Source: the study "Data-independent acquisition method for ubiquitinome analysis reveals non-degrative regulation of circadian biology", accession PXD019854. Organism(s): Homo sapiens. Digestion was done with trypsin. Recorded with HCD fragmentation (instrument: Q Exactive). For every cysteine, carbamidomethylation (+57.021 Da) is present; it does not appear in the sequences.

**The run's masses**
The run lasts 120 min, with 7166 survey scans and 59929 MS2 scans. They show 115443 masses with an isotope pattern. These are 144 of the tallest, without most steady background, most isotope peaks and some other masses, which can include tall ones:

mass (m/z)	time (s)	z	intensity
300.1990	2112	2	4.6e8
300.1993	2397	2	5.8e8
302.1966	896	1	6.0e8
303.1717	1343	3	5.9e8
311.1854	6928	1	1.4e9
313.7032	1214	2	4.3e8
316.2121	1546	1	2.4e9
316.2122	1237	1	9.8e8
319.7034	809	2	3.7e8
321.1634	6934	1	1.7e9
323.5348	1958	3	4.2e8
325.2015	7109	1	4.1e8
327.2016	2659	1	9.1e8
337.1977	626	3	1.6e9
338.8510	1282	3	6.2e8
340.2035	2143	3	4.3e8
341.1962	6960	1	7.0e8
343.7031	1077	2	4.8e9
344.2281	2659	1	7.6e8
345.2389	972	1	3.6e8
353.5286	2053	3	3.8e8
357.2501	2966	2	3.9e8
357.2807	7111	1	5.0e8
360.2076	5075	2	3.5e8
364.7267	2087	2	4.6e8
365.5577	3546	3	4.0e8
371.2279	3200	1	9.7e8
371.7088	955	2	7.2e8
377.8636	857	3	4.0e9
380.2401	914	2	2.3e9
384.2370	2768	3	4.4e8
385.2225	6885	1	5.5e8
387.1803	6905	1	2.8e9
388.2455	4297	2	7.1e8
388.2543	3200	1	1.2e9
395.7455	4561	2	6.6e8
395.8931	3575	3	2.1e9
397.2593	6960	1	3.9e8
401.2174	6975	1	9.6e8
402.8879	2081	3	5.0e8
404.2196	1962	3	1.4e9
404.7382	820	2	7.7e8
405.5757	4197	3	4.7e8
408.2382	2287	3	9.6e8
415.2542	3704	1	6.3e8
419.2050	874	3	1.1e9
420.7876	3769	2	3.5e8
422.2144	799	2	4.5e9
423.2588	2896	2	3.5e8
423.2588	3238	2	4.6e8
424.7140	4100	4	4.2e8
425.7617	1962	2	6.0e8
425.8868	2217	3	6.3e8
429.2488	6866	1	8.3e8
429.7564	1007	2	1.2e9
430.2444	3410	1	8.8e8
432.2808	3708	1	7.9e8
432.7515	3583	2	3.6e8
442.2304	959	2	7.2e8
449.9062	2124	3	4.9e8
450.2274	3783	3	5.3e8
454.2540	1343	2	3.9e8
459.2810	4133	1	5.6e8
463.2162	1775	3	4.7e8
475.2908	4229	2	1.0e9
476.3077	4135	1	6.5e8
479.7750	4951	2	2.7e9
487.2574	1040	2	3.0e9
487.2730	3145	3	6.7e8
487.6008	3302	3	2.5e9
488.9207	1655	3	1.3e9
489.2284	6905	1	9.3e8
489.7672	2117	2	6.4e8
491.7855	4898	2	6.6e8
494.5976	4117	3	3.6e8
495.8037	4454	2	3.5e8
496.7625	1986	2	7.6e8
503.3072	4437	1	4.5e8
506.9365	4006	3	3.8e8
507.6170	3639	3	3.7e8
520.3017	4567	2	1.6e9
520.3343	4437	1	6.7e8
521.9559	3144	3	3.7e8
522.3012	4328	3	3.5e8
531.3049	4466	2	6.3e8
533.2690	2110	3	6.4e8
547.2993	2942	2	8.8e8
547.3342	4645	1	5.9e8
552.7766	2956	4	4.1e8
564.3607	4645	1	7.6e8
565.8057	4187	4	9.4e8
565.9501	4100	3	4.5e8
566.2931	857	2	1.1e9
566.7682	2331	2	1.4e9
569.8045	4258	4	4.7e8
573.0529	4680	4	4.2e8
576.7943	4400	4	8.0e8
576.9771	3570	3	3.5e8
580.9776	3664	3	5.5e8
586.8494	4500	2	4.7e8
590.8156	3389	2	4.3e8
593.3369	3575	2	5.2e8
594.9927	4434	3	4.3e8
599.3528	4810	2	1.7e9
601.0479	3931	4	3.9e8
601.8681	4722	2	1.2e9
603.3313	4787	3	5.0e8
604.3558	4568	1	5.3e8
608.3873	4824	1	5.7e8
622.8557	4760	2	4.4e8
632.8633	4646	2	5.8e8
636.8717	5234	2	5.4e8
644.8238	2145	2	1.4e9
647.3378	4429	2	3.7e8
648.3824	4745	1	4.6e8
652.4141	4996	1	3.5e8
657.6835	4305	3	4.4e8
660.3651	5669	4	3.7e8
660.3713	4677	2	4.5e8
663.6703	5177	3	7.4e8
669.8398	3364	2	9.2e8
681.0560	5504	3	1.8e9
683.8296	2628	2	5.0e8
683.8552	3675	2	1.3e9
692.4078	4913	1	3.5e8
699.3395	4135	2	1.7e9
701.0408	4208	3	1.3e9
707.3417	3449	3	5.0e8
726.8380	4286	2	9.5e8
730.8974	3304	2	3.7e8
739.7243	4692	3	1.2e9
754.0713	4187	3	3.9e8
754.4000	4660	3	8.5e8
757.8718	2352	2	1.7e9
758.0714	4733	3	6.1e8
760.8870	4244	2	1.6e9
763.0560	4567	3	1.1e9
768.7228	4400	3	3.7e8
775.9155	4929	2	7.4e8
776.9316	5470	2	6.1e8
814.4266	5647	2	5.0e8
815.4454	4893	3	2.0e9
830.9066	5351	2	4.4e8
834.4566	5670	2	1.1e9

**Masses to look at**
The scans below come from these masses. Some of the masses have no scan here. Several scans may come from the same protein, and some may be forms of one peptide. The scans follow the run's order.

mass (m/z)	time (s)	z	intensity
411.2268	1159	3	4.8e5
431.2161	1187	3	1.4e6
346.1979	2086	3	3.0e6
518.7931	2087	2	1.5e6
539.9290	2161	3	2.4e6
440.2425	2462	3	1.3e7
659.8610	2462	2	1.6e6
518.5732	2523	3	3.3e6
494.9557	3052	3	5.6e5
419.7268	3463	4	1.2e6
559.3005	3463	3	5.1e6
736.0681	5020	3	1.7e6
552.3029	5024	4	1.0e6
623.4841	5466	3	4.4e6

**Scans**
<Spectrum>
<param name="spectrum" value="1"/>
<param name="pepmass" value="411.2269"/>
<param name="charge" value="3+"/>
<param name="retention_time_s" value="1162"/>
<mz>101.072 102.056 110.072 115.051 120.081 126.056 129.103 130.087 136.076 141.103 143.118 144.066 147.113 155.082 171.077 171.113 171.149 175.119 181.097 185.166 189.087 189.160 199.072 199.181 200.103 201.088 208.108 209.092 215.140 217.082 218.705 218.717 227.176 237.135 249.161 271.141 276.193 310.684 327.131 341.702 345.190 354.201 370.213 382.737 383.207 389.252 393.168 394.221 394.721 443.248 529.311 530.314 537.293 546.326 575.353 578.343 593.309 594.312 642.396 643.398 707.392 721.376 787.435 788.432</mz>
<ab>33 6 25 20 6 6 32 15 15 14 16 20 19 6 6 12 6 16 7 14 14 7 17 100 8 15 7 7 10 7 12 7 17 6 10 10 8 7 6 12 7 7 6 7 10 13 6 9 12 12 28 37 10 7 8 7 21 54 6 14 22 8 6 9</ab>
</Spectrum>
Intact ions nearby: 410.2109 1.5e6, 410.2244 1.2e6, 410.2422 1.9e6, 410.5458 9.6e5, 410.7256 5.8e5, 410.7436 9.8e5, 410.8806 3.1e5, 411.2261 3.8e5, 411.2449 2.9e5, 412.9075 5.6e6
Top candidate: no peptide assigned

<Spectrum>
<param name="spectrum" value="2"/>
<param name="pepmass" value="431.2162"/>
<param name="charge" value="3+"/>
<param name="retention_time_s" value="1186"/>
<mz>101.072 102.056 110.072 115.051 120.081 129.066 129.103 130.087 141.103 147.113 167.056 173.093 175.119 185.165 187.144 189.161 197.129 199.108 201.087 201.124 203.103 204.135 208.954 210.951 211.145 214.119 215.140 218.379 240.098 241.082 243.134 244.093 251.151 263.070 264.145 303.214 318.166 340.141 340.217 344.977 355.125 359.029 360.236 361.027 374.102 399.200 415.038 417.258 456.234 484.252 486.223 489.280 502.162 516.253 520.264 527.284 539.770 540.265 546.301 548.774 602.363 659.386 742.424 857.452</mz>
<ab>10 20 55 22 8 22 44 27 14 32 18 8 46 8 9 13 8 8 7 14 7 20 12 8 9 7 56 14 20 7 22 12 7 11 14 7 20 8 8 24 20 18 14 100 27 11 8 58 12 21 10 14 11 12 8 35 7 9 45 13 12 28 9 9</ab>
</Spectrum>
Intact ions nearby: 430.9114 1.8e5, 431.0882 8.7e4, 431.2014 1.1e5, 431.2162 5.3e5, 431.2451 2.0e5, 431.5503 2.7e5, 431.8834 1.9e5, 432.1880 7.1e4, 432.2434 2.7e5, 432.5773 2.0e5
Top candidate: IEQDM[+15.9949]LEK[+114.0429]R (very high, 99%)
From: Nexilin (NEXN, Q0ZGT2)
Fragment matches: immonium Q (101.072) | immonium E (102.056) | y1 (175.119) | a2 (215.140) | b2 (243.134) | y2 (417.258) | b4 (486.223) | y7-H2O²⁺ (516.253) | y3 (546.301) | y4 (659.386) | y5-CH4SO (742.424) | y6-CH4SO (857.452)

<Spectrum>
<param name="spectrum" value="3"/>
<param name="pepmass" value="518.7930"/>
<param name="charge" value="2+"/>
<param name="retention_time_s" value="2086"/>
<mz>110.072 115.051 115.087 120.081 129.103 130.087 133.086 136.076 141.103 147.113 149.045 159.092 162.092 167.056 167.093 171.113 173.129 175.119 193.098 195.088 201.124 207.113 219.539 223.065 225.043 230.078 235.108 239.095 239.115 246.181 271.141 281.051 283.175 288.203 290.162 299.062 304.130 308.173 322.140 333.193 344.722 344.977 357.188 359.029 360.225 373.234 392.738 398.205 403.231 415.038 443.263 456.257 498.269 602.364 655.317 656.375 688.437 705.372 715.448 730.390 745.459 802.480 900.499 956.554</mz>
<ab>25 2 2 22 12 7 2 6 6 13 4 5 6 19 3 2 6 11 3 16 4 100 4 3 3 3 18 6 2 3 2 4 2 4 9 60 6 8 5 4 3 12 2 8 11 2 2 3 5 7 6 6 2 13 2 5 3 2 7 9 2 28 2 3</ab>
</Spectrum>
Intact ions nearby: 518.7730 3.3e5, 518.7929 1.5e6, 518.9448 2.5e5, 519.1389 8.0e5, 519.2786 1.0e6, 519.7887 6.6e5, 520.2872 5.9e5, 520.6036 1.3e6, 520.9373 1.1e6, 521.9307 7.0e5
Top candidate: SFSLK[+114.0429]NVK (very high, 99%)
From: ATP-dependent RNA helicase DDX39A (DDX39A, O00148)
Fragment matches: immonium F (120.081) | y1-H2O (129.103) | y1-NH3 (130.087) | y1 (147.113) | int. SL-CO (173.129) | int. SL (201.124) | a2 (207.113) | b2 (235.108) | y2 (246.181) | b3-H2O (304.130) | b3 (322.140) | int. K[+114.0429]N (357.188) | y3 (360.225) | y6-H2O²⁺ (392.738) | int. SLK[+114.0429] (443.263) | int. K[+114.0429]NV (456.257) | y4 (602.364) | y5 (715.448) | y6 (802.480)
Likely interfering peptide: HGIPTAQWK, 2+, precursor 519.28. Ions: b2 (195.088) | b3 (308.173) | y2 (333.193) | b7 (705.372) | y6 (730.390) | y8 (900.499)

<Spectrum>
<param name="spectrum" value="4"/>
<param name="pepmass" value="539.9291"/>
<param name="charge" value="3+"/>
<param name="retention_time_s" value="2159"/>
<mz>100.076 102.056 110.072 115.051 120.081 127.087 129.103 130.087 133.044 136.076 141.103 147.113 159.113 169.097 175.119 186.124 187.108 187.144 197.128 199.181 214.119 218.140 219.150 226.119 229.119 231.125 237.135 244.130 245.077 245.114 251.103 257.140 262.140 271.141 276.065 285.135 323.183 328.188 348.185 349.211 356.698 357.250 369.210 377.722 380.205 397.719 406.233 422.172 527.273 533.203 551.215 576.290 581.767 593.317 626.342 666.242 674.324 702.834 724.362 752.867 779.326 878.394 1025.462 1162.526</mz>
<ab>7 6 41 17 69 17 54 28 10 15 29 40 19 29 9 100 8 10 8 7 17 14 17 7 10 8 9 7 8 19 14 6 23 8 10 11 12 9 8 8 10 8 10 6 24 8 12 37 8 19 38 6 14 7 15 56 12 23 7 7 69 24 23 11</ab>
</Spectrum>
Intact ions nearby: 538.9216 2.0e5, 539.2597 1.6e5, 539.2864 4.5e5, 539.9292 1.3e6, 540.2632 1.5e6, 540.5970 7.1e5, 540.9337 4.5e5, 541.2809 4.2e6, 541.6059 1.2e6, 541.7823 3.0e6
Top candidate: NVK[+114.0429]HFVLDECDK (very high, 99%)
From: ATP-dependent RNA helicase DDX39A (DDX39A, O00148)
Fragment matches: immonium E (102.056) | immonium H (110.072) | immonium F (120.081) | y1-H2O (129.103) | y1-NH3 (130.087) | immonium C(cam) (133.044) | y1 (147.113) | a2 (186.124) | b2 (214.119) | int. LD (229.119) | y2-H2O (244.130) | int. DE (245.077) | y2-NH3 (245.114) | int. HF-CO (257.140) | y2 (262.140) | int. CD (276.065) | int. HF (285.135) | int. VLD (328.188) | int. K[+114.0429]H (380.205) | y3 (422.172) | int. K[+114.0429]HF (527.273) | y4-H2O (533.203) | y4 (551.215) | b4-NH3 (576.290) | y9²⁺ (581.767) | b4 (593.317) | int. VK[+114.0429]HF (626.342) | y5 (666.242) | y10²⁺ (702.834) | y6 (779.326) | y7 (878.394) | y8 (1025.462) | y9 (1162.526)

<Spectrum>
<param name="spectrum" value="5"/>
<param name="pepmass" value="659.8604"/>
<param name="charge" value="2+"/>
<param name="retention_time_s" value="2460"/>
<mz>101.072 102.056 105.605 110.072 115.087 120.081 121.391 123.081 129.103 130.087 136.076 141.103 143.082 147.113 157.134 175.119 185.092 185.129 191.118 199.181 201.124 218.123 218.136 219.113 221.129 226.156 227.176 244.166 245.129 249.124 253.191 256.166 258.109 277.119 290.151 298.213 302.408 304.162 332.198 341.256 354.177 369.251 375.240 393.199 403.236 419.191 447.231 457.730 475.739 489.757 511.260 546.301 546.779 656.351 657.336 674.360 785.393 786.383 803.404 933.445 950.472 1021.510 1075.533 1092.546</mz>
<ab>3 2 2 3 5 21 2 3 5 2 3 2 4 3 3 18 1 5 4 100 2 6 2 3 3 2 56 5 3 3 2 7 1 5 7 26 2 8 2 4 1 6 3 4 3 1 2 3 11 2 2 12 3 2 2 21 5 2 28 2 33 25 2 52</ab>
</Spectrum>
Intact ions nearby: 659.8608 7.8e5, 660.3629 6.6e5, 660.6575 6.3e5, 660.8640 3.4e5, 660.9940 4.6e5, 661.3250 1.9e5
Top candidate: LIAAFEQK[+114.0429]ER (very high, 99%)
From: Chromobox protein homolog 6 (CBX6, O95503)
Fragment matches: immonium Q (101.072) | immonium E (102.056) | int. AA-CO (115.087) | immonium F (120.081) | int. AA (143.082) | int. IA-CO (157.134) | y1 (175.119) | int. IA (185.129) | int. AF-CO (191.118) | a2 (199.181) | int. AF (219.113) | b2 (227.176) | int. FE-CO (249.124) | int. IAA (256.166) | int. EQ (258.109) | int. FE (277.119) | int. AAF (290.151) | b3 (298.213) | y2 (304.162) | a4 (341.256) | b4 (369.251) | y5-H2O²⁺ (393.199) | int. IAAF (403.236) | int. AAFE (419.191) | y6²⁺ (475.739) | y7²⁺ (511.260) | y3 (546.301) | y8²⁺ (546.779) | y4-H2O (656.351) | y4-NH3 (657.336) | y4 (674.360) | y5-H2O (785.393) | y5-NH3 (786.383) | y5 (803.404) | y6-NH3 (933.445) | y6 (950.472) | y7 (1021.510) | y8 (1092.546)

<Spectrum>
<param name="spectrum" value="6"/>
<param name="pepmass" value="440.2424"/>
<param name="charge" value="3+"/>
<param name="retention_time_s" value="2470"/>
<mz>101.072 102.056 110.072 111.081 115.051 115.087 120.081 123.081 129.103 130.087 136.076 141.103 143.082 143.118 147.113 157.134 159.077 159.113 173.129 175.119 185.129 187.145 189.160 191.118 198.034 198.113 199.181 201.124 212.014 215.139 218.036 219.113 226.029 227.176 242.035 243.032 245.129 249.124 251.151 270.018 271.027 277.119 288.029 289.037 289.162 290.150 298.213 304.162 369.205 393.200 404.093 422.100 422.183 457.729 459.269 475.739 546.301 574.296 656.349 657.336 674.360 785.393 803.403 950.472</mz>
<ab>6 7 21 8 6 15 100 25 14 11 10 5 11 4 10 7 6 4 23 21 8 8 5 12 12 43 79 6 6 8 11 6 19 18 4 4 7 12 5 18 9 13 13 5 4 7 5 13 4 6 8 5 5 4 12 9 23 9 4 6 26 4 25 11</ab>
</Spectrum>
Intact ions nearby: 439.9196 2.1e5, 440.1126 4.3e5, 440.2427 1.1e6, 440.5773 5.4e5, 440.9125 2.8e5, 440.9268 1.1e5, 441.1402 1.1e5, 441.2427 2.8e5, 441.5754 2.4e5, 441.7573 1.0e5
The same neutral mass as scan 5, at another charge and at about the same time. The peaks in common include that scan's b3, y1, y2, y3, y4, y5, y6 and y6²⁺.
Top candidate: LIAAFEQK[+114.0429]ER (very high, 99%)
From: Chromobox protein homolog 6 (CBX6, O95503)
Fragment matches: immonium Q (101.072) | immonium E (102.056) | int. AA-CO (115.087) | immonium F (120.081) | int. AA (143.082) | int. IA-CO (157.134) | y1 (175.119) | int. IA (185.129) | int. AF-CO (191.118) | a2 (199.181) | int. AF (219.113) | b2 (227.176) | int. FE-CO (249.124) | int. FE (277.119) | int. AAF (290.150) | b3 (298.213) | y2 (304.162) | y5-H2O²⁺ (393.200) | y6²⁺ (475.739) | y3 (546.301) | y4-H2O (656.349) | y4-NH3 (657.336) | y4 (674.360) | y5-H2O (785.393) | y5 (803.403) | y6 (950.472)

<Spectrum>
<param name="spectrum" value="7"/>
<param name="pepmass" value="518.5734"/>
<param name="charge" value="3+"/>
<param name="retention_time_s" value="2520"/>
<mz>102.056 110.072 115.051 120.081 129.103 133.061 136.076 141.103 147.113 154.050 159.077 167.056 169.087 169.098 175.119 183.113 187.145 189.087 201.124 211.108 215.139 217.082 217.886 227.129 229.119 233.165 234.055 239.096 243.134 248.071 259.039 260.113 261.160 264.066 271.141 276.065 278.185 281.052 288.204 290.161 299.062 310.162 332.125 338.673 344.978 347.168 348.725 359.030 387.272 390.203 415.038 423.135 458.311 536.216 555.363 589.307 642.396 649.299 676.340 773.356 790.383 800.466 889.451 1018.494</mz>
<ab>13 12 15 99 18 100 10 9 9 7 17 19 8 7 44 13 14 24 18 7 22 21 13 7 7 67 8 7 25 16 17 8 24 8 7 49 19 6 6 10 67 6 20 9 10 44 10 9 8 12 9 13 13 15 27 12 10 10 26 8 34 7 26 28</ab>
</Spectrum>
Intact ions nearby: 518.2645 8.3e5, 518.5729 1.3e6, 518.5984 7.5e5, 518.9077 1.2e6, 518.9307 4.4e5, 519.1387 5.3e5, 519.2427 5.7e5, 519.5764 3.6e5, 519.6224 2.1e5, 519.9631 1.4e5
Top candidate: DCFIEVNSK[+114.0429]GDR (very high, 99%)
From: Disintegrin and metalloproteinase domain-containing protein 9 (ADAM9, Q13443)
Fragment matches: immonium E (102.056) | immonium F (120.081) | y1 (175.119) | a2 (248.071) | b2 (276.065) | y5²⁺ (338.673) | y3 (347.168) | int. FIE (390.203) | b3 (423.135) | b4 (536.216) | y4 (589.307) | y5 (676.340) | y6-NH3 (773.356) | y6 (790.383) | y7 (889.451) | y8 (1018.494)

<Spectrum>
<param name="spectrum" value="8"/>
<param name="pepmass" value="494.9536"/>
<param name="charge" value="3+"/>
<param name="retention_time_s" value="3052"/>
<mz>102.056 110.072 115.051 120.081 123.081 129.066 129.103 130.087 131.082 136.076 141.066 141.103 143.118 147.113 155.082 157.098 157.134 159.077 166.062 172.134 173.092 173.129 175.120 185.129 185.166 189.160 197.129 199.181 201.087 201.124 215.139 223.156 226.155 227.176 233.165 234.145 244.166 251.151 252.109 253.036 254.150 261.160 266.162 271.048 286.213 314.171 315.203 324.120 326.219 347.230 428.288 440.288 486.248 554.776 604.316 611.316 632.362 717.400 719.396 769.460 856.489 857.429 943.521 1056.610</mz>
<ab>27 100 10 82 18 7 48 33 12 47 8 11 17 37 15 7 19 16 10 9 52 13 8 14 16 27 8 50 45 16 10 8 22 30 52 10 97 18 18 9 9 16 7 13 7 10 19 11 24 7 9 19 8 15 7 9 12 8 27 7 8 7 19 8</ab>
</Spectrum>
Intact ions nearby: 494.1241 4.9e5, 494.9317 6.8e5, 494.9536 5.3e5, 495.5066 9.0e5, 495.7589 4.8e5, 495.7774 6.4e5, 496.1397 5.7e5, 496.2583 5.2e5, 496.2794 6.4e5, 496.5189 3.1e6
Top candidate: AEILLSSSK[+114.0429]PVPK (high, 90%)
From: Nexilin (NEXN, Q0ZGT2)
Fragment matches: immonium E (102.056) | y1-H2O (129.103) | y1-NH3 (130.087) | y1 (147.113) | a2 (173.092) | b2 (201.087) | y2-H2O (226.155) | y2 (244.166) | b3 (314.171) | y4 (440.288) | y6 (769.460) | y7 (856.489) | y8 (943.521) | y9 (1056.610)

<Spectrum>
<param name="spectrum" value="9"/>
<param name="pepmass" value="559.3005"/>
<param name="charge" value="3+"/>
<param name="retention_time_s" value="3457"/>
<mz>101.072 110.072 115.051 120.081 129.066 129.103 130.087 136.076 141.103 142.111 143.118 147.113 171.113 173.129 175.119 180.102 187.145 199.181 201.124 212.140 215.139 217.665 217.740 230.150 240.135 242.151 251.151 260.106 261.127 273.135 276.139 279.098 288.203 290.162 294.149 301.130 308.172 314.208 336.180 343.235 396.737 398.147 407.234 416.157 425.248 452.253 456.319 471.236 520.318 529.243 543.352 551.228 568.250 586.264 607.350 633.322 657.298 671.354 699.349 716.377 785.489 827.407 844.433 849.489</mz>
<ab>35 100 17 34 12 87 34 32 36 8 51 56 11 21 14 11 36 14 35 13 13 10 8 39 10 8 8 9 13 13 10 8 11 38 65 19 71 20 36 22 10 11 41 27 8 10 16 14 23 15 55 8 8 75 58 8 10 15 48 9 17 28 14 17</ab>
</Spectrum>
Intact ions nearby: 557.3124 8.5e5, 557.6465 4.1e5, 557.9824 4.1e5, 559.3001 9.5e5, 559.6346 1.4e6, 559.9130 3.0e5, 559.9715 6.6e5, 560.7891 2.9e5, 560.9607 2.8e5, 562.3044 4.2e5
Top candidate: GLHYDIQK[+114.0429]SLLM[+15.9949]K (very high, 99%)
From: 5'-nucleotidase domain-containing protein 2 (NT5DC2, Q9H857)
Fragment matches: immonium Q (101.072) | immonium H (110.072) | y1-H2O (129.103) | y1-NH3 (130.087) | immonium Y (136.076) | a2 (143.118) | y1 (147.113) | b2 (171.113) | int. SL-CO (173.129) | int. SL (201.124) | y2-CH4SO (230.150) | int. IQ (242.151) | int. LH (251.151) | int. LM[+15.9949] (261.127) | int. HY-CO (273.135) | y2-H2O (276.139) | int. YD (279.098) | b3-H2O (290.162) | y2 (294.149) | int. HY (301.130) | b3 (308.172) | int. SLL (314.208) | y3-CH4SO (343.235) | y3 (407.234) | int. HYD (416.157) | y6²⁺ (425.248) | y4-CH4SO (456.319) | b4 (471.236) | y4 (520.318) | int. LHYD (529.243) | y5-CH4SO (543.352) | b5-H2O (568.250) | b5 (586.264) | y5 (607.350) | a6 (671.354) | b6 (699.349) | y6-CH4SO (785.489) | b7 (827.407) | y6 (849.489)

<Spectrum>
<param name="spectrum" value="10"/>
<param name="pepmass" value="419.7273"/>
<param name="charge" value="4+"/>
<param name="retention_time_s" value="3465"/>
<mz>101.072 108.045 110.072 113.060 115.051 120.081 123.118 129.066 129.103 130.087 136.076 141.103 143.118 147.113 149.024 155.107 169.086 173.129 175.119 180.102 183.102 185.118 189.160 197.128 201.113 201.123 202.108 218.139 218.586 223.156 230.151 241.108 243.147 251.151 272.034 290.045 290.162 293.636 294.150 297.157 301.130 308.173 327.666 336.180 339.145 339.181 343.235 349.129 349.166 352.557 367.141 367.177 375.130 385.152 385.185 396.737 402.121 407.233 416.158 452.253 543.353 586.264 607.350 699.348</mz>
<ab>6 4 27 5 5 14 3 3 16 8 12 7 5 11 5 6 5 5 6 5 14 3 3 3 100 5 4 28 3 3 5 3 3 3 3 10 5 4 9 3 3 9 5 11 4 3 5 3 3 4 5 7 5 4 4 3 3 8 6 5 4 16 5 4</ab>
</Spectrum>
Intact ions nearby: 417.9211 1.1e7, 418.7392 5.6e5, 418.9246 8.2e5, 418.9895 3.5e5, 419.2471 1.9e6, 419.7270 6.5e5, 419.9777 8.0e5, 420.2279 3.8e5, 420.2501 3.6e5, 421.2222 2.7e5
Same neutral mass as scan 9, at another charge and at about the same time. The peaks in common include scan 9's b3, b5, b6, y1, y2, y3 and y5.
Top candidate: GLHYDIQK[+114.0429]SLLM[+15.9949]K (very high, 99%)
From: 5'-nucleotidase domain-containing protein 2 (NT5DC2, Q9H857)
Fragment matches: immonium Q (101.072) | immonium H (110.072) | y1-H2O (129.103) | y1-NH3 (130.087) | immonium Y (136.076) | a2 (143.118) | y1 (147.113) | y2-CH4SO (230.151) | b3-H2O (290.162) | b5²⁺ (293.636) | y2 (294.150) | b3 (308.173) | y3-CH4SO (343.235) | y3 (407.233) | int. HYD (416.158) | y5-CH4SO (543.353) | b5 (586.264) | y5 (607.350) | b6 (699.348)

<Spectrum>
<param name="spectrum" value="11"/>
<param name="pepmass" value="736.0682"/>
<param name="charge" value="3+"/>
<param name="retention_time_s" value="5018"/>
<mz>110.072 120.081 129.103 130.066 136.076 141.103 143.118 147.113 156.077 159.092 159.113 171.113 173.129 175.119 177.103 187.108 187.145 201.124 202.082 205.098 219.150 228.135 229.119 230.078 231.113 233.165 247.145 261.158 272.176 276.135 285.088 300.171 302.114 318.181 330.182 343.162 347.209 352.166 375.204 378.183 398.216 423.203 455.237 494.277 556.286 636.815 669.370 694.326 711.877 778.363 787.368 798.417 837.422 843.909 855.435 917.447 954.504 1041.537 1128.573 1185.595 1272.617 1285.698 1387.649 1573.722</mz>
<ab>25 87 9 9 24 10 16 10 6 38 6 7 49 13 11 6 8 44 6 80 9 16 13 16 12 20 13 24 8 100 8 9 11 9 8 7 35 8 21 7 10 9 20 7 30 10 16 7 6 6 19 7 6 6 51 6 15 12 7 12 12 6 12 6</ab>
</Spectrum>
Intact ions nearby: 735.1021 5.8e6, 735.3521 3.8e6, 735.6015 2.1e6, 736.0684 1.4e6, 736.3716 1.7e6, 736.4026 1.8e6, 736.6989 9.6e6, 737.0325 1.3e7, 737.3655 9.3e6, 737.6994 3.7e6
Top candidate: SLVEIIEHGLVDEQQK[+114.0429]VR (low, 60%)
From: Splicing factor 3B subunit 1 (SF3B1, O75533), if the peptide is right
Fragment matches: immonium H (110.072) | a2 (173.129) | y1 (175.119) | b2 (201.124) | y11²⁺ (711.877) | b15-NH3²⁺ (837.422) | y10 (1285.698)
Likely interfering peptide: FGAVFLWDSGSSVGEITGHNK, 3+, precursor 736.70. Ions: y1 (147.113) | b2 (205.098) | y2 (261.158) | b3 (276.135) | b4 (375.204) | y3 (398.216) | y4 (455.237) | y5 (556.286) | y6 (669.370) | y8 (855.435) | y9 (954.504) | y10 (1041.537) | y13 (1272.617) | y14 (1387.649) | y15 (1573.722)

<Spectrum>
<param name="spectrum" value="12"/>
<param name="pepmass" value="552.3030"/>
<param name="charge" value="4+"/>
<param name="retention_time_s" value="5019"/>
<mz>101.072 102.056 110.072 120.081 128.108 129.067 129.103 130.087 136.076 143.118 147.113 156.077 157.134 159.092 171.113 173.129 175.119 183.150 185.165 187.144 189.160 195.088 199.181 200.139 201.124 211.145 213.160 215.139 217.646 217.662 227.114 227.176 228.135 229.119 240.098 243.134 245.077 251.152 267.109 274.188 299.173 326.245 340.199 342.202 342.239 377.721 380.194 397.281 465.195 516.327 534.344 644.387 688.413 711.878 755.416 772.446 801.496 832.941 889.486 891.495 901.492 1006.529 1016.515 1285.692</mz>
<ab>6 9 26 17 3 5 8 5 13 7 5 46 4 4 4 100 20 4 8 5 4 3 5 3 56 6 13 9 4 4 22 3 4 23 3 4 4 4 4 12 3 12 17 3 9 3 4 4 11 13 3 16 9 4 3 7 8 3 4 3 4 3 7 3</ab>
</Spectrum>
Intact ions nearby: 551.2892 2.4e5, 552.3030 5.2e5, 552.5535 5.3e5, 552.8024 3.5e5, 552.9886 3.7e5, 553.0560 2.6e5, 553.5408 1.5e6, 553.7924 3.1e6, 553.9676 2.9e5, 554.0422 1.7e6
Top candidate: SLVEIIEHGLVDEQQK[+114.0429]VR (very high, 99%)
From: Splicing factor 3B subunit 1 (SF3B1, O75533)
Fragment matches: immonium Q (101.072) | immonium E (102.056) | immonium H (110.072) | int. GL-CO (143.118) | int. GL (171.113) | a2 (173.129) | y1 (175.119) | int. LV-CO (185.165) | int. HG (195.088) | int. II-CO (199.181) | b2 (201.124) | int. LV (213.160) | int. EI-CO (215.139) | int. II (227.176) | int. VE (229.119) | int. EI (243.134) | int. DE (245.077) | int. EH (267.109) | y2 (274.188) | int. LVE (342.202) | int. IEH (380.194) | y3 (516.327) | y4 (644.387) | y11²⁺ (711.878) | y5-NH3 (755.416) | y5 (772.446) | y13²⁺ (832.941) | y14²⁺ (889.486) | y6 (901.492) | y7 (1016.515) | y10 (1285.692)

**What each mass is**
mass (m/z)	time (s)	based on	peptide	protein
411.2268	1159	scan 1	unknown	-
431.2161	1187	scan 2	IEQDM[+15.9949]LEK[+114.0429]R	NEXN
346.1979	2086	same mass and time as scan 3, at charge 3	SFSLK[+114.0429]NVK	DDX39A
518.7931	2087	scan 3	SFSLK[+114.0429]NVK	DDX39A
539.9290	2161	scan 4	NVK[+114.0429]HFVLDECDK	DDX39A
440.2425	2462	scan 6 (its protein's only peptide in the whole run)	LIAAFEQK[+114.0429]ER	CBX6 (rests on one peptide)
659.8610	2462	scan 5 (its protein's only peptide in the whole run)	LIAAFEQK[+114.0429]ER	CBX6 (rests on one peptide)
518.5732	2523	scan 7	DCFIEVNSK[+114.0429]GDR	ADAM9
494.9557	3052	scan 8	AEILLSSSK[+114.0429]PVPK	NEXN
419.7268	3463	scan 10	GLHYDIQK[+114.0429]SLLM[+15.9949]K	NT5DC2
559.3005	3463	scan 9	GLHYDIQK[+114.0429]SLLM[+15.9949]K	NT5DC2
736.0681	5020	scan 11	SLVEIIEHGLVDEQQK[+114.0429]VR (uncertain)	SF3B1, if the peptide is right
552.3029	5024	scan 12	SLVEIIEHGLVDEQQK[+114.0429]VR	SF3B1
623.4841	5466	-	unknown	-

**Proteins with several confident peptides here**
- Scans 2 and 8: 2 peptides of Nexilin (NEXN, Q0ZGT2). These scans cover residues 8-20 and 129-137 of its 675 residues.
- Scans 3 and 4: 2 peptides of ATP-dependent RNA helicase DDX39A (DDX39A, O00148). These scans cover residues 183-199 of its 427 residues.